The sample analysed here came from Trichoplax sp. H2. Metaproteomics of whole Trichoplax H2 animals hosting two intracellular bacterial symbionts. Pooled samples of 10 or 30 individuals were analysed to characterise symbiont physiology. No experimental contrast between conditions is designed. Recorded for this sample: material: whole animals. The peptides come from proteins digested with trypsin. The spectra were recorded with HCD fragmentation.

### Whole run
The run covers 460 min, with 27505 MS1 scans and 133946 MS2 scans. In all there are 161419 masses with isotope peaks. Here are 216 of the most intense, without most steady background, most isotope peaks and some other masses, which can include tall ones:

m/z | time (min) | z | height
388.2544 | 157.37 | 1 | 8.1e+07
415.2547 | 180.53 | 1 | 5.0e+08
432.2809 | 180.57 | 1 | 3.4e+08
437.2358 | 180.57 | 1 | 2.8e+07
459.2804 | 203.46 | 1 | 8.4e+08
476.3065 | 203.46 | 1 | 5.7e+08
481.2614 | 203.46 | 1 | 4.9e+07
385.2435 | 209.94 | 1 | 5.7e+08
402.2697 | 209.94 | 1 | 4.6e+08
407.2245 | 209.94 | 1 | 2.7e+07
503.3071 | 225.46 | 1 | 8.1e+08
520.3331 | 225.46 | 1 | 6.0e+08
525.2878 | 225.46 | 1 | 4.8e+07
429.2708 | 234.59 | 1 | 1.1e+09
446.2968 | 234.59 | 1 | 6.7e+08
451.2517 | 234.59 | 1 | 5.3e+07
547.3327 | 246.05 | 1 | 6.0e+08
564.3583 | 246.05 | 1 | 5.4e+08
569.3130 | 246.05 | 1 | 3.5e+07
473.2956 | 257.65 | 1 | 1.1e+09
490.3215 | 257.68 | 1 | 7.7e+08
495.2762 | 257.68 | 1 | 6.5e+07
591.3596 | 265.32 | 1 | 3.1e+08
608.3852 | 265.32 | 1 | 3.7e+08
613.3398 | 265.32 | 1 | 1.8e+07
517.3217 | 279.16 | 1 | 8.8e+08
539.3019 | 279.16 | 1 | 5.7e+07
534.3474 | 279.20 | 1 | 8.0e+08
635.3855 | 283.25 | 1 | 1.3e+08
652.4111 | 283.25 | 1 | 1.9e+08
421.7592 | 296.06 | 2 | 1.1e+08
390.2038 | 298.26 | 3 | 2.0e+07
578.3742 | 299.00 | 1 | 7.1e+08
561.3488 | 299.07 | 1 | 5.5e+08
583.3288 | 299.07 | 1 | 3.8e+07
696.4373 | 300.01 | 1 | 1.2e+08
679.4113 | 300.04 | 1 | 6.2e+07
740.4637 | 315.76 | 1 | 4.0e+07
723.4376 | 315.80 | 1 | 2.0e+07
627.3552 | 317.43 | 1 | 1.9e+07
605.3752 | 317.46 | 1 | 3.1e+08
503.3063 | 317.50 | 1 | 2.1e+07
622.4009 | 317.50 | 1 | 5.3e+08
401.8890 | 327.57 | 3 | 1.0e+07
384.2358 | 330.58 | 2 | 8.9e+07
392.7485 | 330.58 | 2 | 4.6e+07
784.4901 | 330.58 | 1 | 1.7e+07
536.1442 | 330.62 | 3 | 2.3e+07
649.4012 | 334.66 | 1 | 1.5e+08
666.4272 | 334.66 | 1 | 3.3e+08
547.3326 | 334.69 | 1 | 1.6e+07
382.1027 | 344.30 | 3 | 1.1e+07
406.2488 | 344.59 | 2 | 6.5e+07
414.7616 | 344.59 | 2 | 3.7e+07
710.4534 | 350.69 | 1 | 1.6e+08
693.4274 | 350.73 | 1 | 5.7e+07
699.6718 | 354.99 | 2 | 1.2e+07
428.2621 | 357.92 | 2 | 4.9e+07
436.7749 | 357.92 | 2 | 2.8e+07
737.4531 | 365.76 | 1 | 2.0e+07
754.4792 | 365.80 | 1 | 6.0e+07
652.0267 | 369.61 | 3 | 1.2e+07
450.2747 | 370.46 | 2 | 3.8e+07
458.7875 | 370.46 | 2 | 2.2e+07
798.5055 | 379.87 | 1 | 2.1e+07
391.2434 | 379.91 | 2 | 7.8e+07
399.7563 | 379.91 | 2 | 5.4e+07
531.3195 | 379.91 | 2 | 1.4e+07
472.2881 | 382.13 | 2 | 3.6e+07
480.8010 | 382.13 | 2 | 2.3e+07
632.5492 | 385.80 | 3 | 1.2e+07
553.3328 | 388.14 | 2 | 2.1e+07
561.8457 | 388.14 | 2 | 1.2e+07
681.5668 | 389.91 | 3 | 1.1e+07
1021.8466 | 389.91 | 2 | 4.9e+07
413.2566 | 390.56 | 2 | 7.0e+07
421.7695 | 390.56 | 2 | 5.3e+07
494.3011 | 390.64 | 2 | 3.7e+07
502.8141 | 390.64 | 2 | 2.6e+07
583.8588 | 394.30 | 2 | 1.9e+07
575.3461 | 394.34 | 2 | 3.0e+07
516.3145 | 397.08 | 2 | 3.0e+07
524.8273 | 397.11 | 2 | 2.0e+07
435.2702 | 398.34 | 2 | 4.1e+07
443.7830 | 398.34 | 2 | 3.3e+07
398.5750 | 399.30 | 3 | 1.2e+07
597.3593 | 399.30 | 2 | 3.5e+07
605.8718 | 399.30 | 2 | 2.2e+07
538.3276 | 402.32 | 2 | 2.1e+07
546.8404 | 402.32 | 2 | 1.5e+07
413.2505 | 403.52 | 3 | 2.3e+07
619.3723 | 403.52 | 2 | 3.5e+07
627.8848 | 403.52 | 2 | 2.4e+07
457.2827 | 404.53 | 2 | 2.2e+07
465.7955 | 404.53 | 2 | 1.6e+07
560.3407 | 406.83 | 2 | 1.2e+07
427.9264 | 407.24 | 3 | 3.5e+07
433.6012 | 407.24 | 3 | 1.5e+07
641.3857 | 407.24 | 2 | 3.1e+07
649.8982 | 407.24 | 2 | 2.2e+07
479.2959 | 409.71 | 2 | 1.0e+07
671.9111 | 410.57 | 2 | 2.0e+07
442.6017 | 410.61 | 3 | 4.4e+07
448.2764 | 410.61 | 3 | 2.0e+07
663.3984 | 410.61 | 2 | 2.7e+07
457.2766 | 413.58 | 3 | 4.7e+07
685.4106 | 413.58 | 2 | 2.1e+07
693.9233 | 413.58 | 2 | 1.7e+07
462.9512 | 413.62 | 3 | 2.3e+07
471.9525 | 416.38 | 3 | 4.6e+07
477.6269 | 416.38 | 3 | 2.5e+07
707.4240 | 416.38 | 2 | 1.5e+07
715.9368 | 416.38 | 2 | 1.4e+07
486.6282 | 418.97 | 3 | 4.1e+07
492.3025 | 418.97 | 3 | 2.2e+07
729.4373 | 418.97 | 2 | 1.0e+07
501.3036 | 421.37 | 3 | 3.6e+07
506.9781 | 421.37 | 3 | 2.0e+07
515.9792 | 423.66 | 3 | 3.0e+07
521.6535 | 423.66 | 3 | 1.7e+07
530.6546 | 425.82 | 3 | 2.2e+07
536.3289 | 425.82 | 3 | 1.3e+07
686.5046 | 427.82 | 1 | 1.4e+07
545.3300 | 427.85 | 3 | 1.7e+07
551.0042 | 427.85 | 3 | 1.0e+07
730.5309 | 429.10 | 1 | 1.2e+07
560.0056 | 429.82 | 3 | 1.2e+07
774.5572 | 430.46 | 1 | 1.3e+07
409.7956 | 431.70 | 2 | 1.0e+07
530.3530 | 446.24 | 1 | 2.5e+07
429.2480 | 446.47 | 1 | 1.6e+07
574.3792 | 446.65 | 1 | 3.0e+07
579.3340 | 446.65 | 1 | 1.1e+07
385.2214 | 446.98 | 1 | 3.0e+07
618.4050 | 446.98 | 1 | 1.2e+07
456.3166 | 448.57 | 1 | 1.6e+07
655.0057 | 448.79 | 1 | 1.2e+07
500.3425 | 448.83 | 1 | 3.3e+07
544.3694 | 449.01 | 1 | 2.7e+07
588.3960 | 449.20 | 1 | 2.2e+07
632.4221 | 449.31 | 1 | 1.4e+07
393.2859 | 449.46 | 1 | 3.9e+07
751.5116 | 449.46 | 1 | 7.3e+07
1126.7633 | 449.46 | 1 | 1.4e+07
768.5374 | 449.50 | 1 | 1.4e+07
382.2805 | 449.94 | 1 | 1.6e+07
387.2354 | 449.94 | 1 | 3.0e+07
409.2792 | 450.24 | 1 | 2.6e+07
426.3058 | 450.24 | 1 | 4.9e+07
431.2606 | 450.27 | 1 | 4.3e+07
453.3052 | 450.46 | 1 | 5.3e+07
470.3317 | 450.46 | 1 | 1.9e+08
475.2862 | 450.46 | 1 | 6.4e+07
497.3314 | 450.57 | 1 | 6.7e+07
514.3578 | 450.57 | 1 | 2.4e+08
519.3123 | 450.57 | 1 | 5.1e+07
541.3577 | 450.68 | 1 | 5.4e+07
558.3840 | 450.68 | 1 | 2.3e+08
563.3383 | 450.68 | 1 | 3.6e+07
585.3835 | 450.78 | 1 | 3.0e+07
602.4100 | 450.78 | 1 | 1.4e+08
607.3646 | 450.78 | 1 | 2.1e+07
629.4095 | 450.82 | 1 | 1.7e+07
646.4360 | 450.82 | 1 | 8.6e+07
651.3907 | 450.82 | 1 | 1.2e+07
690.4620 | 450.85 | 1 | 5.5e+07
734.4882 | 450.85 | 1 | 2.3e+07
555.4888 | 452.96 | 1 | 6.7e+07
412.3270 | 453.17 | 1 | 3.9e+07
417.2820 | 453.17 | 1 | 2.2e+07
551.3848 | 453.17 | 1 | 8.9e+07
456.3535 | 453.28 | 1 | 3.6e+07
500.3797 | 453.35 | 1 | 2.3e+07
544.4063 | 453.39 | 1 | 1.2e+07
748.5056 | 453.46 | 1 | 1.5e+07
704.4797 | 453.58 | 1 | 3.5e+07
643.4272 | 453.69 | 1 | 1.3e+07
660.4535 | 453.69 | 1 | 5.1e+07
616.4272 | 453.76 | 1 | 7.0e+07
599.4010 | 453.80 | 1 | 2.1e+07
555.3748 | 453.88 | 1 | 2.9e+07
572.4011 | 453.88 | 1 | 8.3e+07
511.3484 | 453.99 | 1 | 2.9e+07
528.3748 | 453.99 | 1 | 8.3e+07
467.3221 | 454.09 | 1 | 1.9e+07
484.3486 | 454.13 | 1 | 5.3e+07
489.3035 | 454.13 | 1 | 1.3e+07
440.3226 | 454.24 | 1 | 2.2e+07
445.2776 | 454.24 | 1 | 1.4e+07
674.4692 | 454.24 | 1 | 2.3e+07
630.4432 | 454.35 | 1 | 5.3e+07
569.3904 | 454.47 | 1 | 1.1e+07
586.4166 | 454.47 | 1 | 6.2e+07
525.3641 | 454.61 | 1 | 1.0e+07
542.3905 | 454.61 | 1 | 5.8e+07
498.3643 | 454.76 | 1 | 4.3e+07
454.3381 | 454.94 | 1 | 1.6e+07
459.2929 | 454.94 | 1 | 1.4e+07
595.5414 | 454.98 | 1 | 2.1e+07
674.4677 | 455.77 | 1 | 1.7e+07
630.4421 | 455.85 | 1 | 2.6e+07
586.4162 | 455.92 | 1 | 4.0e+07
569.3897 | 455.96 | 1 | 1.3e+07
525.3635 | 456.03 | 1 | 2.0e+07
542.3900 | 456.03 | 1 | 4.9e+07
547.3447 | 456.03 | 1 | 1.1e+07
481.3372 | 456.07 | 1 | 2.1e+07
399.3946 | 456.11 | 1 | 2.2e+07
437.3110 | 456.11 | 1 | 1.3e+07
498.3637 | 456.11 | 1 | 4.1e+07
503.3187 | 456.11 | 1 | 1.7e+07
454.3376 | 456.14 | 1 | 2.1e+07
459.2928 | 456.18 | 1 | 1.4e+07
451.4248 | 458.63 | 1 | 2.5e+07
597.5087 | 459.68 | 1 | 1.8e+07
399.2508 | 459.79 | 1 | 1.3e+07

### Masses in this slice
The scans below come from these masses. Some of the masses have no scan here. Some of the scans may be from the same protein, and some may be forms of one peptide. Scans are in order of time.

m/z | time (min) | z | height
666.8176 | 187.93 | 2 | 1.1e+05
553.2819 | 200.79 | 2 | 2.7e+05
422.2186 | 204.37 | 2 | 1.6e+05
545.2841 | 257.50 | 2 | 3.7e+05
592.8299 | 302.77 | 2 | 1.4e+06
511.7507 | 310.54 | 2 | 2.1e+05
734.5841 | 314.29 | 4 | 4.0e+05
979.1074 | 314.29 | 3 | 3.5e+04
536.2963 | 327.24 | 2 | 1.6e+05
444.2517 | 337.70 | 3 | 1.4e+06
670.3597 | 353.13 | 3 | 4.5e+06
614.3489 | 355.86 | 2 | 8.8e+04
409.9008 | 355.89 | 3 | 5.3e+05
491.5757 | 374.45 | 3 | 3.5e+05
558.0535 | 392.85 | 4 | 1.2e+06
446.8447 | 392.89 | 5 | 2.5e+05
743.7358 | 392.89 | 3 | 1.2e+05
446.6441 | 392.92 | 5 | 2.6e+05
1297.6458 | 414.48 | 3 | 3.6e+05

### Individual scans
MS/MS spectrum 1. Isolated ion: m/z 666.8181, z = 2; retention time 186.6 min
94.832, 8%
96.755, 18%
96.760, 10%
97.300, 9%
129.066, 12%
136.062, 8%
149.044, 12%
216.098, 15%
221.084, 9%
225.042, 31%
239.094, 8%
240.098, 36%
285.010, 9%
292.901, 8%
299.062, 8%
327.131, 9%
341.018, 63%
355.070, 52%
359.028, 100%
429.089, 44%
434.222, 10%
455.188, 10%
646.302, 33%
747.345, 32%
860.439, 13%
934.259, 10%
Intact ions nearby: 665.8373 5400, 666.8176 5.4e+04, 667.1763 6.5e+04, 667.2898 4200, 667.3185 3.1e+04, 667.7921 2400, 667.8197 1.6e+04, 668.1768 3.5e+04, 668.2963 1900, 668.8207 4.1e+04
Proposed peptides:
#1 EQSQITPDSEAK, probability 0.90
Source protein: ATP synthase subunit alpha (TRIADDRAFT_63713, B3RR48, Trichoplax adhaerens)
Annotated peaks: b2-H2O at 240.098, y6 at 646.302, y7 at 747.345, y8 at 860.439, y4 at 434.222, b4-H2O at 455.188, b3-H2O at 327.131

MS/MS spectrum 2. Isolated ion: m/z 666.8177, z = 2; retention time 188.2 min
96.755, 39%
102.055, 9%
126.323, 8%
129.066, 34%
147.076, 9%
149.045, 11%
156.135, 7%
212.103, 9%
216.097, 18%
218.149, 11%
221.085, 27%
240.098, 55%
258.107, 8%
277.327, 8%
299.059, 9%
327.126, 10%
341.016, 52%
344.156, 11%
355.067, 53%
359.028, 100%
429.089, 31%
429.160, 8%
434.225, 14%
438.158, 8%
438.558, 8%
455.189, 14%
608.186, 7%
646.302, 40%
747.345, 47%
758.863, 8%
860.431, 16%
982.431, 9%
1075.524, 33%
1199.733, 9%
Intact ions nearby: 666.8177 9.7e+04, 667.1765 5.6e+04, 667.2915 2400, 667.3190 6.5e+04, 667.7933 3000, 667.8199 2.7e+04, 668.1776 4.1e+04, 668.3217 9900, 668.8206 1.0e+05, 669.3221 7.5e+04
Same precursor as scan 1, but 2 min later. The peaks in common include that scan's y4, y6, y7 and y8.
Proposed peptides:
#1 EQSQITPDSEAK, probability 0.99
Source protein: ATP synthase subunit alpha (TRIADDRAFT_63713, B3RR48, Trichoplax adhaerens)
Annotated peaks: b2-H2O at 240.098, y7 at 747.345, y6 at 646.302, y10 at 1075.524, y8 at 860.431, y4 at 434.225, b4-H2O at 455.189, internal-QSQ at 344.156, y2 at 218.149, b3-H2O at 327.126, a1 at 102.055, b2 at 258.107, internal-PDSE at 429.160

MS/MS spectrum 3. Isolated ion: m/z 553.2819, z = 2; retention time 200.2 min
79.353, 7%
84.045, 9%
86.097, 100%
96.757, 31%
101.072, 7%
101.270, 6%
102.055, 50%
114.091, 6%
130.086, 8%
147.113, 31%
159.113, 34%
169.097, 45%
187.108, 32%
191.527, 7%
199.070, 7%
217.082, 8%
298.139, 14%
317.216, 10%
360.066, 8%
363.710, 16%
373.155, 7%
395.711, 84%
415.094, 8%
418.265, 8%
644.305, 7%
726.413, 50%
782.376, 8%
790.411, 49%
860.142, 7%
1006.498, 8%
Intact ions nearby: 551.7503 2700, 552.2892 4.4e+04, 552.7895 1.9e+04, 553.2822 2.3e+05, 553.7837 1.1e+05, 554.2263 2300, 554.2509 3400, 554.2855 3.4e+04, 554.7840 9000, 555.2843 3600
Proposed peptides:
#1 VSEPM[Oxidation]QTGIK, probability 0.99
Source protein: ATP synthase subunit alpha (TRIADDRAFT_63713, B3RR48, Trichoplax adhaerens)
Annotated peaks: Imm-L/I at 86.097, y7^2+ at 395.711, y7-CH4SO at 726.413, Imm-E at 102.055, y7 at 790.411, b2-H2O at 169.097, a2 at 159.113, b2 at 187.108, y1 at 147.113, y7-CH4SO^2+ at 363.710, b3-H2O at 298.139, y3 at 317.216, Imm-E-H2O at 84.045, y1-NH3 at 130.086, y9 at 1006.498, internal-SE at 217.082, y4 at 418.265, internal-PM[Oxidation]Q at 373.155, internal-PM[Oxidation]QTGI at 644.305, internal-SE-H2O at 199.070, Imm-Q at 101.072

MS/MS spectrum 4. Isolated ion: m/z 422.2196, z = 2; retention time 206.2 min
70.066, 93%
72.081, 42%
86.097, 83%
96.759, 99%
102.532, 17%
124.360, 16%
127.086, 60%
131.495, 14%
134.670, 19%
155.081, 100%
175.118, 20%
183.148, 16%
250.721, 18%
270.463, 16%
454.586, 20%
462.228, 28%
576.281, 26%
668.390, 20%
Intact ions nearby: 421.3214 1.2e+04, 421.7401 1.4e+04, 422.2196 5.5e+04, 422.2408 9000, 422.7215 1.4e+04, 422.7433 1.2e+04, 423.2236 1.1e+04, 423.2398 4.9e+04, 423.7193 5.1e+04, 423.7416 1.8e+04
Proposed peptides:
#1 GPINASER, probability 0.99
Source protein: ATP synthase subunit alpha (TRIADDRAFT_63713, B3RR48, Trichoplax adhaerens)
Annotated peaks: b2 at 155.081, Imm-P at 70.066, Imm-L/I at 86.097, a2 at 127.086, y4 at 462.228, y5 at 576.281, y1 at 175.118

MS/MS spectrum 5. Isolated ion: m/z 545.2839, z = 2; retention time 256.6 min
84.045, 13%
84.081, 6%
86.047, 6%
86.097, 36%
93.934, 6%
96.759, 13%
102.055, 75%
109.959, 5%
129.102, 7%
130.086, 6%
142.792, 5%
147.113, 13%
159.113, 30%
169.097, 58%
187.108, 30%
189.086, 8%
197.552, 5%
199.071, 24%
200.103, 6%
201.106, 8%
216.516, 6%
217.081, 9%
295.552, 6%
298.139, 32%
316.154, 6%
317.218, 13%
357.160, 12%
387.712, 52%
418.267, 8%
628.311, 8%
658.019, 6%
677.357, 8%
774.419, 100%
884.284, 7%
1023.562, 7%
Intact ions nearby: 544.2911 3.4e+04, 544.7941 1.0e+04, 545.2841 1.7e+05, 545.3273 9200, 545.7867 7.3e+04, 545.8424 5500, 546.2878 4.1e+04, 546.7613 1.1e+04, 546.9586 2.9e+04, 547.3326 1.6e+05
Against scan 3, the neutral mass is about 16.00 Da lighter. Recurring here: scan 3's b2, y1, y3 and y4. Shifted by that mass, divided by the ion's charge: scan 3's y7 to 774.419, y7^2+ to 387.712.
Proposed peptides:
#1 VSEPMQTGIK, probability 0.99
Source protein: ATP synthase subunit alpha (TRIADDRAFT_63713, B3RR48, Trichoplax adhaerens)
Annotated peaks: y7 at 774.419, Imm-E at 102.055, b2-H2O at 169.097, y7^2+ at 387.712, Imm-L/I at 86.097, b3-H2O at 298.139, b2 at 187.108, a2 at 159.113, internal-SE-H2O at 199.071, y3 at 317.218, y1 at 147.113, Imm-E-H2O at 84.045, internal-PMQ at 357.160, internal-SE at 217.081, internal-SE-CO at 189.086, y4 at 418.267, internal-PMQTGI at 628.311, y1-H2O at 129.102, y1-NH3 at 130.086, Imm-K-NH3 at 84.081, b3 at 316.154

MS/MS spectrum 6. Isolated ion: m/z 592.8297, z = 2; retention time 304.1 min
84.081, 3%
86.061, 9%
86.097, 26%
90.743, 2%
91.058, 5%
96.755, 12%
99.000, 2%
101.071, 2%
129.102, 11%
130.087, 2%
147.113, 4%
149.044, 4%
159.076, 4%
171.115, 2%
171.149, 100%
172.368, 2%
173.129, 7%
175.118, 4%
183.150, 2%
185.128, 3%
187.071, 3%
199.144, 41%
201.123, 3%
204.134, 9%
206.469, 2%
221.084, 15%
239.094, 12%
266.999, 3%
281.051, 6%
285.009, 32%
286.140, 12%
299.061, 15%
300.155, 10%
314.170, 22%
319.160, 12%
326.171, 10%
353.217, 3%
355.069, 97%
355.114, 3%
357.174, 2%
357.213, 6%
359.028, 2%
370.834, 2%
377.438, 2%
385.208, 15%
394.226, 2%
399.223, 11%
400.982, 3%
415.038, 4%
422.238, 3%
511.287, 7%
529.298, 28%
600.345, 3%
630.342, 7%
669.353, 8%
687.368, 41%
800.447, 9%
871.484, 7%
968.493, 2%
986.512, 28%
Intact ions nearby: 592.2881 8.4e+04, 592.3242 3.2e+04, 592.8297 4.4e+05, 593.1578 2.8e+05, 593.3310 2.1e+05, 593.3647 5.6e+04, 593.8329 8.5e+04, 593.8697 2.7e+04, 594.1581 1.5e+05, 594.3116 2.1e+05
Proposed peptides:
#1 VVDALGTPIDGK, probability 0.99
Source protein: ATP synthase subunit alpha (TRIADDRAFT_63713, B3RR48, Trichoplax adhaerens)
Annotated peaks: a2 at 171.149, b2 at 199.144, y7 at 687.368, y10 at 986.512, y5 at 529.298, Imm-L/I at 86.097, b3 at 314.170, b4 at 385.208, y3 at 319.160, internal-VDA at 286.140, y1-H2O at 129.102, internal-VDAL at 399.223, internal-DAL at 300.155, internal-PID at 326.171, y8 at 800.447, y2 at 204.134, y7-H2O at 669.353, y5-H2O at 511.287, y9 at 871.484, y6 at 630.342, a4 at 357.213, y1 at 147.113, internal-GT at 159.076, Imm-K-NH3 at 84.081, internal-DA at 187.071, internal-AL at 185.128, y10-H2O at 968.493, internal-DALG at 357.174, y1-NH3 at 130.087

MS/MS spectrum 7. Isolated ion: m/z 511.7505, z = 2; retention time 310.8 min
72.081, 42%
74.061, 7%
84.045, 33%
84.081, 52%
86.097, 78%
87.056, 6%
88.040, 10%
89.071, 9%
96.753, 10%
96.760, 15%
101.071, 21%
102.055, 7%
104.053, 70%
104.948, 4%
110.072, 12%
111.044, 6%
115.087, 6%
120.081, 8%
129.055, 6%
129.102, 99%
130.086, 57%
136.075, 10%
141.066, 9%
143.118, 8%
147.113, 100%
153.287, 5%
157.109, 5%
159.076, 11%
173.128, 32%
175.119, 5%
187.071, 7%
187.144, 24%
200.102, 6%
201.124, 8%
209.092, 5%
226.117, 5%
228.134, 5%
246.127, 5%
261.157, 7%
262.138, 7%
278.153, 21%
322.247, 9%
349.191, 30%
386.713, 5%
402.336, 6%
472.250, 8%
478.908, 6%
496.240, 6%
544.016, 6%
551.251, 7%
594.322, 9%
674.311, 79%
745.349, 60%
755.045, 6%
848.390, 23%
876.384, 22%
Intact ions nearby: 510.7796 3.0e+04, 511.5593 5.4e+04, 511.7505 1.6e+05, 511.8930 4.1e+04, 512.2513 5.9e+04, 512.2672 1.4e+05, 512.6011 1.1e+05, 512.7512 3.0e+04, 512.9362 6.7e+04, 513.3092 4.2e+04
Proposed peptides:
#1 RLSDSDAMK, probability 0.65
Source protein: ATP synthase subunit alpha (TRIADDRAFT_63713, B3RR48, Trichoplax adhaerens), if the peptide is right
Annotated peaks: y1 at 147.113, y1-H2O at 129.102, b6 at 674.311, Imm-L/I at 86.097, Imm-M at 104.053, b7 at 745.349, y1-NH3 at 130.086, Imm-K-NH3 at 84.081, internal-LS-CO at 173.128, y3 at 349.191, y8-H2O at 848.390, b8 at 876.384, y2 at 278.153, internal-DA-CO at 159.076, Imm-D at 88.040, b4 at 472.250, internal-LS at 201.124, y5 at 551.251, internal-DA at 187.071

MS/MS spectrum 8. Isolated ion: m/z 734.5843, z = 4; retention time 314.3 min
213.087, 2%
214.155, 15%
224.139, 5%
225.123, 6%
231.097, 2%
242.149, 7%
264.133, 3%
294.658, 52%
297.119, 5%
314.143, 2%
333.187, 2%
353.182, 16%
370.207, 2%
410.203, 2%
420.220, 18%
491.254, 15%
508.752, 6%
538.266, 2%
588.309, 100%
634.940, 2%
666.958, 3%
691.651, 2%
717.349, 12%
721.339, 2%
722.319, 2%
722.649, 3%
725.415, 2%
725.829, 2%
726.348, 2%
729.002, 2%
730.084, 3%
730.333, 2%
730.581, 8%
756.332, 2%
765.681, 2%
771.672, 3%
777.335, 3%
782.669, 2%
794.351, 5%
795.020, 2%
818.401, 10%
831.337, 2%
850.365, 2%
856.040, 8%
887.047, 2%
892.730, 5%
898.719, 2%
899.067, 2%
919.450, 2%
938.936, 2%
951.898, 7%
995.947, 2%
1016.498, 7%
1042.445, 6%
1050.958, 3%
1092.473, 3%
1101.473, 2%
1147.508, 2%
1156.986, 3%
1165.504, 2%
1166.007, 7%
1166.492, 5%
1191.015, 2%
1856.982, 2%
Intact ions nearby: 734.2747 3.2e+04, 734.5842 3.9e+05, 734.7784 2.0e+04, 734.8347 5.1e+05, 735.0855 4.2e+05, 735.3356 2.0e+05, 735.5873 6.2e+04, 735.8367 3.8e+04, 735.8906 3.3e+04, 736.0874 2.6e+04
Proposed peptides:
#1 QLQGQSSSEDSKDRDEEPTTEPASTGR, probability 0.99
Source protein: cAMP-dependent protein kinase regulatory subunit (TRIADDRAFT_37279, B3RMG4, Trichoplax adhaerens)
Annotated peaks: y6 at 588.309, y6^2+ at 294.658, y4 at 420.220, b3-NH3 at 353.182, a2 at 214.155, y5 at 491.254, y7 at 717.349, y8 at 818.401, y24^3+ at 856.040, b2 at 242.149, b17-NH3^2+ at 951.898, b21-NH3^2+ at 1166.007, y10 at 1016.498, y10^2+ at 508.752, b2-NH3 at 225.123, b10-H2O at 1042.445, b2-H2O at 224.139, y22^3+ at 794.351, p-H2O^4+ at 730.084, b19-NH3^2+ at 1050.958, internal-TE at 231.097, b4-NH3 at 410.203, b5-NH3 at 538.266, y18^2+ at 995.947, b3 at 370.207, y22^2+ at 1191.015, b20-NH3^2+ at 1101.473, b21-H2O^2+ at 1165.504, y3 at 333.187, internal-QGQ at 314.143, y9 at 919.450, y25^3+ at 898.719, p-NH3^4+ at 730.333, internal-TE-H2O at 213.087

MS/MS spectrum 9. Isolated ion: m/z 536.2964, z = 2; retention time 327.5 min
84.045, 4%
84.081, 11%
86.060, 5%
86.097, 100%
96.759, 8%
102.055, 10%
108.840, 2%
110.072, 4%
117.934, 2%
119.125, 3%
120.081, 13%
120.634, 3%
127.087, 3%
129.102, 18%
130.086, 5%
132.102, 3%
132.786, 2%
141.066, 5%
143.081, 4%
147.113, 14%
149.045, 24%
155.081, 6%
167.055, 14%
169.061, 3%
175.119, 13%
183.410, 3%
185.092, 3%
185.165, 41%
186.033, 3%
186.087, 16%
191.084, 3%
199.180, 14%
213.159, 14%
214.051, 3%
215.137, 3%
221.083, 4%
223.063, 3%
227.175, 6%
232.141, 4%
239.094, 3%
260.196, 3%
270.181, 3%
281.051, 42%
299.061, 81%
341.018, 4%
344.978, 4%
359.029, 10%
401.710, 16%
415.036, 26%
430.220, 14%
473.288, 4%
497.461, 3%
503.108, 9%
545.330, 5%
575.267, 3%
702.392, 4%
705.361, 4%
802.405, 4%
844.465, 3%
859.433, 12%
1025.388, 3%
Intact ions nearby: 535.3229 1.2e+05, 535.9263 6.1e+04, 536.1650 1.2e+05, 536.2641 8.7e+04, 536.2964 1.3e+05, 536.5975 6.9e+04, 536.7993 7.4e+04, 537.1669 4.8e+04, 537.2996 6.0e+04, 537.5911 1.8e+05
Proposed peptides:
#1 VLGPC[Carbamidomethyl]GDILK, probability 0.99
Source protein: cAMP-dependent protein kinase regulatory subunit (TRIADDRAFT_37279, B3RMG4, Trichoplax adhaerens)
Annotated peaks: Imm-L/I at 86.097, a2 at 185.165, y1-H2O at 129.102, y7^2+ at 401.710, y1 at 147.113, y8^2+ at 430.220, b2 at 213.159, y8 at 859.433, Imm-K-NH3 at 84.081, y1-NH3 at 130.086, y5 at 545.330, y7 at 802.405, y6 at 705.361, b3 at 270.181, y2 at 260.196

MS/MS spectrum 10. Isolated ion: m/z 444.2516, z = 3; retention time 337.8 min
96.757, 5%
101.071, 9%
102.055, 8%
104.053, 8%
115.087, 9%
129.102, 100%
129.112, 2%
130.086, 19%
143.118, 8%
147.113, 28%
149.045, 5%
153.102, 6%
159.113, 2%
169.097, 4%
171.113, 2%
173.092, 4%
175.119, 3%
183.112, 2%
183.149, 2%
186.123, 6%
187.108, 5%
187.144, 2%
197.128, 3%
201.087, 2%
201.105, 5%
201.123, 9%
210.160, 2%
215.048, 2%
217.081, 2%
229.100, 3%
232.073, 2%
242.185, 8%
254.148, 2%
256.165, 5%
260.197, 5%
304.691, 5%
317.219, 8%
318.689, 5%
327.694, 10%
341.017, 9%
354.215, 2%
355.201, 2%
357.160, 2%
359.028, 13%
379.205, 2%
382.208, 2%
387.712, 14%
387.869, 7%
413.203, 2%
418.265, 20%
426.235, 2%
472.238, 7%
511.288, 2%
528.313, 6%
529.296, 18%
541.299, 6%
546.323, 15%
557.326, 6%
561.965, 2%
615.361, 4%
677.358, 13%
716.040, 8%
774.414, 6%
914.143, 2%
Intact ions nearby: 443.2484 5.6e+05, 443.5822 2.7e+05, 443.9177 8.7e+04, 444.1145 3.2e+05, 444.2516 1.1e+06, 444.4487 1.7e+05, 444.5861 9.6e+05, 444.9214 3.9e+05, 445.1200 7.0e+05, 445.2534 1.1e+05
Relative to scan 5, the neutral mass is about 241.18 Da heavier. Shared peaks include scan 5's y1, y3, y4, y7 and y7^2+. Moved by the same mass: that scan's b3 to 557.326 (b5 here).
Proposed peptides:
#1 IKVSEPMQTGIK, probability 0.99
Source protein: ATP synthase subunit alpha (TRIADDRAFT_63713, B3RR48, Trichoplax adhaerens)
Annotated peaks: y1-H2O at 129.102, y1 at 147.113, y4 at 418.265, y1-NH3 at 130.086, y5-NH3 at 529.296, y5 at 546.323, y7^2+ at 387.712, y6 at 677.358, b6^2+ at 327.694, y4-NH3^2+ at 201.123, Imm-Q at 101.071, y3 at 317.219, internal-GI-CO at 143.118, b2 at 242.185, Imm-E at 102.055, Imm-M at 104.053, y7 at 774.414, b5 at 557.326, y5-H2O at 528.313, b6-H2O^2+ at 318.689, internal-VS at 187.108, internal-PM-CO at 201.105, y2 at 260.197, internal-VS-H2O at 169.097, internal-PM at 229.100, internal-VSEP at 413.203, internal-GI at 171.113, internal-PMQ at 357.160, y3^2+ at 159.113, internal-SE at 217.081

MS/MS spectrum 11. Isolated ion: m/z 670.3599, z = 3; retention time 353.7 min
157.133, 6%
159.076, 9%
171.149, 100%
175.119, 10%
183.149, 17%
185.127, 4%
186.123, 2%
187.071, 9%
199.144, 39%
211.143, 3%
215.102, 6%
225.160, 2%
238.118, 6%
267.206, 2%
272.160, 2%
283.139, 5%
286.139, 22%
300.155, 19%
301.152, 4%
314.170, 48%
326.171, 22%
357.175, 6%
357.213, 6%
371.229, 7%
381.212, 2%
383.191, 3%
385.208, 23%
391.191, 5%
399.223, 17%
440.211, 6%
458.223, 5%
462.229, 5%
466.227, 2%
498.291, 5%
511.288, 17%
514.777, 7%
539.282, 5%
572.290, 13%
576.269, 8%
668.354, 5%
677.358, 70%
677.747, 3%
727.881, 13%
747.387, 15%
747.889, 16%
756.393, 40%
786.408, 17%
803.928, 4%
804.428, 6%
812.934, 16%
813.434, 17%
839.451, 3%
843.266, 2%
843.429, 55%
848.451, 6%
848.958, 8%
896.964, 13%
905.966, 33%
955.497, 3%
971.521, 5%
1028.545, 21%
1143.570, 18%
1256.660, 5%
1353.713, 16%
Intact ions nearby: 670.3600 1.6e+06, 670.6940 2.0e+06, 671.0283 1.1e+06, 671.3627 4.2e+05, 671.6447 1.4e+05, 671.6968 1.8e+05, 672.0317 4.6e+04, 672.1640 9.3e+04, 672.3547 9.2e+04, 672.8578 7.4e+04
Relative to scan 6, the neutral mass is about 824.41 Da heavier. The peaks in common include that scan's b2, b3 and b4. Shifted by that mass: that scan's y1 to 971.521 (y9 here), y2 to 1028.545 (y10 here), y3 to 1143.570 (y11 here), y5 to 1353.713 (y13 here).
Proposed peptides:
#1 VVDALGTPIDGKGPINASER, probability 0.99
Source protein: ATP synthase subunit alpha (TRIADDRAFT_63713, B3RR48, Trichoplax adhaerens)
Annotated peaks: a2 at 171.149, y13^2+ at 677.358, y8 at 843.429, b3 at 314.170, y15^2+ at 756.393, b2 at 199.144, y18^2+ at 905.966, b4 at 385.208, internal-PID at 326.171, internal-VDA at 286.139, y10 at 1028.545, internal-DAL at 300.155, y11 at 1143.570, internal-PIDGK at 511.288, y16^2+ 13C at 813.434, internal-VDAL at 399.223, internal-PI-CO at 183.149, y7 at 786.408, y15-H2O^2+ 13C at 747.889, y16^2+ at 812.934, y13 at 1353.713, y15-H2O^2+ at 747.387, y18-H2O^2+ at 896.964, y11^2+ at 572.290, y14^2+ at 727.881, y1 at 175.119, internal-DA at 187.071, internal-GT at 159.076, y17^2+ 13C at 848.958, y5 at 576.269, y10^2+ at 514.777, internal-DALG at 357.175, y16-NH3^2+ at 804.428, internal-VD at 215.102, y17^2+ at 848.451, a4 at 357.213, internal-AL-CO at 157.133, y3 at 391.191, b5 at 498.291, y9 at 971.521, y12 at 1256.660, y13-H2O^2+ at 668.354, y4 at 462.229, internal-DGK at 301.152, y16-H2O^2+ at 803.928, internal-AL at 185.127, internal-PI at 211.143, y19^2+ at 955.497, y17-H2O^2+ at 839.451, internal-PIDG at 383.191, internal-GK at 186.123, internal-LGT at 272.160

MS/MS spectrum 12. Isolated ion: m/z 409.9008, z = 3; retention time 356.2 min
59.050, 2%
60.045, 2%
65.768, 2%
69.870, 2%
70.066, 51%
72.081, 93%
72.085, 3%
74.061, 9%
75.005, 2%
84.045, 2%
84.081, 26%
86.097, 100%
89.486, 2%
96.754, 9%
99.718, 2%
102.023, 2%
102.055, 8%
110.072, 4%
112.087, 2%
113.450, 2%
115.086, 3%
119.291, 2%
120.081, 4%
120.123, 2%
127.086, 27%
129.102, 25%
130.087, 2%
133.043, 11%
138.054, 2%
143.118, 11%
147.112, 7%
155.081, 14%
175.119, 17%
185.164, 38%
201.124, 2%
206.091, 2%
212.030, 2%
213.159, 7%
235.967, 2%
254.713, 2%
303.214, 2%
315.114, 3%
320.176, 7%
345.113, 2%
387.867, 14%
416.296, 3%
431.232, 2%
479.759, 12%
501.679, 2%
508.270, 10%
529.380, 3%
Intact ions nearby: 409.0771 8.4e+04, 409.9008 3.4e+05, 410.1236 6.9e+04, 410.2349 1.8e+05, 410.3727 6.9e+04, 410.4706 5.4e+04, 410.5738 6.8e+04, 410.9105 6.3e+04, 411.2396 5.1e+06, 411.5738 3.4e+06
Against scan 9, the neutral mass is about 156.10 Da heavier. Shared peaks include scan 9's b2. Moved by the same mass, divided by the ion's charge: that scan's y1 to 303.214 (y2 here), y2 to 416.296 (y3 here), y7^2+ to 479.759 (y8^2+ here), y8^2+ to 508.270 (y9^2+ here).
Proposed peptides:
#1 VLGPC[Carbamidomethyl]GDILKR, probability 0.99
Source protein: cAMP-dependent protein kinase regulatory subunit (TRIADDRAFT_37279, B3RMG4, Trichoplax adhaerens)
Annotated peaks: Imm-L/I at 86.097, Imm-V at 72.081, Imm-P at 70.066, a2 at 185.164, internal-GP-CO at 127.086, Imm-K-NH3 at 84.081, y1 at 175.119, internal-GP at 155.081, y8^2+ at 479.759, Imm-C(cam) at 133.043, y9^2+ at 508.270, b2 at 213.159, y8^3+ at 320.176, y3 at 416.296, y4 at 529.380, internal-GPC[Carbamidomethyl] at 315.114, Imm-R-NH3 at 112.087, y2 at 303.214, y7^2+ at 431.232

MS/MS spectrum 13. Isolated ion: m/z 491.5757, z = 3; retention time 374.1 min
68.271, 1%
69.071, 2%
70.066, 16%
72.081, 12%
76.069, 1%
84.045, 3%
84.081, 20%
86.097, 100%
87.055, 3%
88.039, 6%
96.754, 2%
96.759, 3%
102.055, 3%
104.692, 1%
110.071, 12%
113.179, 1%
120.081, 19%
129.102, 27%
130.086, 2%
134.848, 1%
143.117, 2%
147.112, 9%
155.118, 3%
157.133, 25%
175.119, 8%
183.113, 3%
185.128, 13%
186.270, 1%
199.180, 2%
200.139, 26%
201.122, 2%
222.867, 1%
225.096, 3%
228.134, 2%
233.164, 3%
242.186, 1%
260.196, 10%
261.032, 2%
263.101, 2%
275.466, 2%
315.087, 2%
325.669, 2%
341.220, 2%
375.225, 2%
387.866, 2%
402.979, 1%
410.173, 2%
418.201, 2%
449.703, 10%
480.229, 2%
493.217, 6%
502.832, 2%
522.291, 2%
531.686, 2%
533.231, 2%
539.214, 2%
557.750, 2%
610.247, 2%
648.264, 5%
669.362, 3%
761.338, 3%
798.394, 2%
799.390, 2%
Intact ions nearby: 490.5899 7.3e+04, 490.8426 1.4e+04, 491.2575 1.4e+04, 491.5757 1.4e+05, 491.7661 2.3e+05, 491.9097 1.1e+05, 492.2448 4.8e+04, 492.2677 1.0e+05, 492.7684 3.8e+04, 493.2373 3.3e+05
Proposed peptides:
#1 NILFSHLDDNER, probability 0.99
Source protein: cAMP-dependent protein kinase regulatory subunit (TRIADDRAFT_37279, B3RMG4, Trichoplax adhaerens)
Annotated peaks: Imm-L/I at 86.097, a2 at 200.139, Imm-F at 120.081, Imm-H at 110.071, y7^2+ at 449.703, y1 at 175.119, Imm-D at 88.039, y8^2+ at 493.217, y5 at 648.264, Imm-E at 102.055, Imm-E-H2O at 84.045, y6 at 761.338, a1 at 87.055, internal-SH at 225.096, b2 at 228.134, y9-H2O^2+ at 557.750, y4 at 533.231, y3 at 418.201, b3 at 341.220

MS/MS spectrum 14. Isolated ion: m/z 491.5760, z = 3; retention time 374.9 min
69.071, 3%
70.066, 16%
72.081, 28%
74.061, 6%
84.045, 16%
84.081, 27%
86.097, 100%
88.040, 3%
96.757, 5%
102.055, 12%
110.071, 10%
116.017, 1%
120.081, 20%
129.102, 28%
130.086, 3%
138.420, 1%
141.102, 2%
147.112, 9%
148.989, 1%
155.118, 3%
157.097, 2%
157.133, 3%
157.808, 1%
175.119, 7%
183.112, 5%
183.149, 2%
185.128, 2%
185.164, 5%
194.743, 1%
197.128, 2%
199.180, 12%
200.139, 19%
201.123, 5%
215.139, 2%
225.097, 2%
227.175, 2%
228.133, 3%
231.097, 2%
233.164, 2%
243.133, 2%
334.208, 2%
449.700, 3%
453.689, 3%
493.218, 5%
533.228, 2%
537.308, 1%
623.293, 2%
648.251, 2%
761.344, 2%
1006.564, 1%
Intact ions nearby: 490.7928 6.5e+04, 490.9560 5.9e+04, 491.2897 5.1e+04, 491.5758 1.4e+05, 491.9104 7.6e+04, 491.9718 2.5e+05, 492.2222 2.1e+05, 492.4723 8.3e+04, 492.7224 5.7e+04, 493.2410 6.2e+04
The same precursor as scan 13. Recurring here: scan 13's b2, y1, y4, y5, y6, y7^2+ and y8^2+.
Proposed peptides:
#1 NILFSHLDDNER, probability 0.99
Source protein: cAMP-dependent protein kinase regulatory subunit (TRIADDRAFT_37279, B3RMG4, Trichoplax adhaerens)
Annotated peaks: Imm-L/I at 86.097, Imm-F at 120.081, a2 at 200.139, Imm-E-H2O at 84.045, internal-IL-CO at 199.180, Imm-E at 102.055, Imm-H at 110.071, y1 at 175.119, y8^2+ at 493.218, y7^2+ at 449.700, b2 at 228.133, Imm-D at 88.040, y6 at 761.344, internal-SH at 225.097, y5 at 648.251, y10^2+ at 623.293, internal-IL at 227.175, y4 at 533.228

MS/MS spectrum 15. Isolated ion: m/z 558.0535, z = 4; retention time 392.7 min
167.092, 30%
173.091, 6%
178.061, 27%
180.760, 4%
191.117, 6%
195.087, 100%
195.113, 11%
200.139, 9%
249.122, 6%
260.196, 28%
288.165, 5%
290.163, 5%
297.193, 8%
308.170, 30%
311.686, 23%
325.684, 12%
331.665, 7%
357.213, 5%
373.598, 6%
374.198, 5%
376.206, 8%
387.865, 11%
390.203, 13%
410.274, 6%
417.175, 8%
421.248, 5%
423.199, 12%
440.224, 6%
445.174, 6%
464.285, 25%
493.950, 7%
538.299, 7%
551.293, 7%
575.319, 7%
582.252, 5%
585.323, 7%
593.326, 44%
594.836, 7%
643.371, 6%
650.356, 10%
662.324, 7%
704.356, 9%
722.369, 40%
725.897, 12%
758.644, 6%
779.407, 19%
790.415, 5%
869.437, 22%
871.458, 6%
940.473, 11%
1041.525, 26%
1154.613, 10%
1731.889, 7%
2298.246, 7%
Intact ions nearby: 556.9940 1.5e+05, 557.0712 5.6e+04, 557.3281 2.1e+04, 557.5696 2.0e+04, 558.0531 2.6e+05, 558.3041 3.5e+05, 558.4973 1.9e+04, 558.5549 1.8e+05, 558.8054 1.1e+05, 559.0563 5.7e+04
Proposed peptides:
#1 GHLDKVEPAKITAFEEGFLK, probability 0.99
Source protein: ATP synthase subunit alpha (TRIADDRAFT_63713, B3RR48, Trichoplax adhaerens)
Annotated peaks: b2 at 195.087, y5 at 593.326, y6 at 722.369, b3 at 308.170, a2 at 167.092, y2 at 260.196, y9 at 1041.525, y4 at 464.285, y7 at 869.437, b7 at 779.407, b7^2+ at 390.203, b4 at 423.199, y13^2+ at 725.897, b6^2+ at 325.684, y8 at 940.473, y10 at 1154.613, b6 at 650.356, y6-H2O at 704.356, internal-AK at 200.139, internal-PAK at 297.193, b10^2+ at 538.299, b5 at 551.293, b11^2+ at 594.836, y5-H2O at 575.319, internal-TA at 173.091, internal-PAKI at 410.274, y14^2+ at 790.415, b3-H2O at 290.163, internal-LDK at 357.213, y5-H2O^2+ at 288.165

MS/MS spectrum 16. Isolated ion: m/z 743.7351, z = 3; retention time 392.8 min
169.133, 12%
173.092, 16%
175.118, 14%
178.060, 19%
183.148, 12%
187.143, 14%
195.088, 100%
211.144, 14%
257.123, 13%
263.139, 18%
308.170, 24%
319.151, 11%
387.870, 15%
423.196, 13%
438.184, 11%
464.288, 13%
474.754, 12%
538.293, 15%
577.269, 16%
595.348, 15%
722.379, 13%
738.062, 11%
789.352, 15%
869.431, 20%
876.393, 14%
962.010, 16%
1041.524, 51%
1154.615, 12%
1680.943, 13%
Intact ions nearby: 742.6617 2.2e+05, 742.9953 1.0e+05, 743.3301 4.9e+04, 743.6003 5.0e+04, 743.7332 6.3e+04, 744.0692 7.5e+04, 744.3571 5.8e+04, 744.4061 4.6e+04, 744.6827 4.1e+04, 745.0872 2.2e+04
Same neutral mass as scan 15, in a different charge state and at about the same time. Recurring here: that scan's b3, b4, b10^2+, y4, y6, y7, y9 and y10.
Proposed peptides:
#1 GHLDKVEPAKITAFEEGFLK, probability 0.90
Source protein: ATP synthase subunit alpha (TRIADDRAFT_63713, B3RR48, Trichoplax adhaerens)
Annotated peaks: b2 at 195.088, y9 at 1041.524, b3 at 308.170, y7 at 869.431, internal-TA at 173.092, b10^2+ at 538.293, y4 at 464.288, b4 at 423.196, y6 at 722.379, y10 at 1154.615, p-NH3^3+ at 738.062

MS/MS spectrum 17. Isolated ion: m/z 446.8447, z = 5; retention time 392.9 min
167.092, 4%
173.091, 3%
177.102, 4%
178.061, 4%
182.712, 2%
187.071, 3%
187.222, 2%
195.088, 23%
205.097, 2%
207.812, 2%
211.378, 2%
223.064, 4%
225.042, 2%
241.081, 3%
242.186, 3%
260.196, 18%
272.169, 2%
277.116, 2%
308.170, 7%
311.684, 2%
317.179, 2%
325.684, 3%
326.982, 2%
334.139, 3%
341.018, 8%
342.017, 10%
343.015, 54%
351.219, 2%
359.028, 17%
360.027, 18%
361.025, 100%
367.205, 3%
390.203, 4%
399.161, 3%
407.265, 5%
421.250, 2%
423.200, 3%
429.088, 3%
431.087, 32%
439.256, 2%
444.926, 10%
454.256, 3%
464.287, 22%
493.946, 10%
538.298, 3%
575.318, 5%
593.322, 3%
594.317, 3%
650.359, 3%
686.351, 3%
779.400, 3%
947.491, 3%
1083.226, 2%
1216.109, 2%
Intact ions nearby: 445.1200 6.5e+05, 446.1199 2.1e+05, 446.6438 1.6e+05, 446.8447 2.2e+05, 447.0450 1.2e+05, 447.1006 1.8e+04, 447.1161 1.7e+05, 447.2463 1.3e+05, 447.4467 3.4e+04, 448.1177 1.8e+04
Proposed peptides:
#1 GHLDKVEPAKITAFEEGFLK isolated at M+1, probability 0.99
Source protein: ATP synthase subunit alpha (TRIADDRAFT_63713, B3RR48, Trichoplax adhaerens)
Annotated peaks: b2 at 195.088, y4 at 464.287, y2 at 260.196, b3 at 308.170, y3 at 407.265, y5-H2O at 575.318, a2 at 167.092, b7^2+ at 390.203, y5 at 593.322, y2-H2O at 242.186, b4 at 423.200, b7 at 779.400, b6 at 650.359, b9 at 947.491, b10^2+ at 538.298, b6^2+ at 325.684, internal-EGF at 334.139, b13^3+ at 454.256

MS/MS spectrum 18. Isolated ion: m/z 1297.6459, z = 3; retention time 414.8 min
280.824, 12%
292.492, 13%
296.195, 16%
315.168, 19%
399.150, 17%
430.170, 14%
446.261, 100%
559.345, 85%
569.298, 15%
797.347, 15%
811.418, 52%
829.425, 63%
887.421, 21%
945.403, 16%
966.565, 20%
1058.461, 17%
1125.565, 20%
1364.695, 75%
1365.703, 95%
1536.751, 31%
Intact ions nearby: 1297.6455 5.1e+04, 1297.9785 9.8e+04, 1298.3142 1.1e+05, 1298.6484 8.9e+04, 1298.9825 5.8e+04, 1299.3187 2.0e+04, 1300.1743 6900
Proposed peptides:
#1 LTVADSLEPAQFEENEIVIQQGDPGEDFFIILEGK, probability 0.60
Source protein: cAMP-dependent protein kinase regulatory subunit (TRIADDRAFT_37279, B3RMG4, Trichoplax adhaerens), if the peptide is right
Annotated peaks: y4 at 446.261, y12 13C at 1365.703, y5 at 559.345, y12 at 1364.695, b8 at 829.425, b8-H2O at 811.418, y14 at 1536.751, y8 at 966.565, b11 at 1125.565, y3-H2O at 315.168, internal-DPGE at 399.150, b3-H2O at 296.195, b6-H2O at 569.298

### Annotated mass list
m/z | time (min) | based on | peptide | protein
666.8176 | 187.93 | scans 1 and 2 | EQSQITPDSEAK | ATP synthase subunit alpha (B3RR48)
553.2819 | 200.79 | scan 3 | VSEPM[Oxidation]QTGIK | ATP synthase subunit alpha (B3RR48)
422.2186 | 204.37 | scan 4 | GPINASER | ATP synthase subunit alpha (B3RR48)
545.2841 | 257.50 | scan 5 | VSEPMQTGIK | ATP synthase subunit alpha (B3RR48)
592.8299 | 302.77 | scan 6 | VVDALGTPIDGK | ATP synthase subunit alpha (B3RR48)
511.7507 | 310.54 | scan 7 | RLSDSDAMK (uncertain) | ATP synthase subunit alpha (B3RR48), if the peptide is right
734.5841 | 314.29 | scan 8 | QLQGQSSSEDSKDRDEEPTTEPASTGR | cAMP-dependent protein kinase regulatory subunit (B3RMG4)
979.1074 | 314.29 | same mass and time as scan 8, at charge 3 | QLQGQSSSEDSKDRDEEPTTEPASTGR | cAMP-dependent protein kinase regulatory subunit (B3RMG4)
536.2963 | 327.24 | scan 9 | VLGPC[Carbamidomethyl]GDILK | cAMP-dependent protein kinase regulatory subunit (B3RMG4)
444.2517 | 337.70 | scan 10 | IKVSEPMQTGIK | ATP synthase subunit alpha (B3RR48)
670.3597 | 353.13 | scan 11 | VVDALGTPIDGKGPINASER | ATP synthase subunit alpha (B3RR48)
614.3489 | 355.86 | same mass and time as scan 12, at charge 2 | VLGPC[Carbamidomethyl]GDILKR | cAMP-dependent protein kinase regulatory subunit (B3RMG4)
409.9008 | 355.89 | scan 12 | VLGPC[Carbamidomethyl]GDILKR | cAMP-dependent protein kinase regulatory subunit (B3RMG4)
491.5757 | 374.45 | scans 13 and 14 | NILFSHLDDNER | cAMP-dependent protein kinase regulatory subunit (B3RMG4)
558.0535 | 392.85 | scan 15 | GHLDKVEPAKITAFEEGFLK | ATP synthase subunit alpha (B3RR48)
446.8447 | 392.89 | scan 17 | GHLDKVEPAKITAFEEGFLK isolated at M+1 | ATP synthase subunit alpha (B3RR48)
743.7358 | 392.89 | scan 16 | GHLDKVEPAKITAFEEGFLK | ATP synthase subunit alpha (B3RR48)
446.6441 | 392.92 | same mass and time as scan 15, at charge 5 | GHLDKVEPAKITAFEEGFLK | ATP synthase subunit alpha (B3RR48)
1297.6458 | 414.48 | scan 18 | LTVADSLEPAQFEENEIVIQQGDPGEDFFIILEGK (uncertain) | cAMP-dependent protein kinase regulatory subunit (B3RMG4), if the peptide is right

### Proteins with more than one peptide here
- Scans 1, 2, 3, 4, 5, 6, 10, 11, 15, 16 and 17: 7 peptides of ATP synthase subunit alpha (TRIADDRAFT_63713, B3RR48, Trichoplax adhaerens). These scans cover residues 51-70, 84-95, 395-414 and 429-440 of its 453 residues. Scan 7 may belong here too.
- Scans 8, 9, 12, 13 and 14: 4 peptides of cAMP-dependent protein kinase regulatory subunit (TRIADDRAFT_37279, B3RMG4, Trichoplax adhaerens). These scans cover residues 69-95, 136-147 and 359-369 of its 382 residues. Scan 18 may belong here too.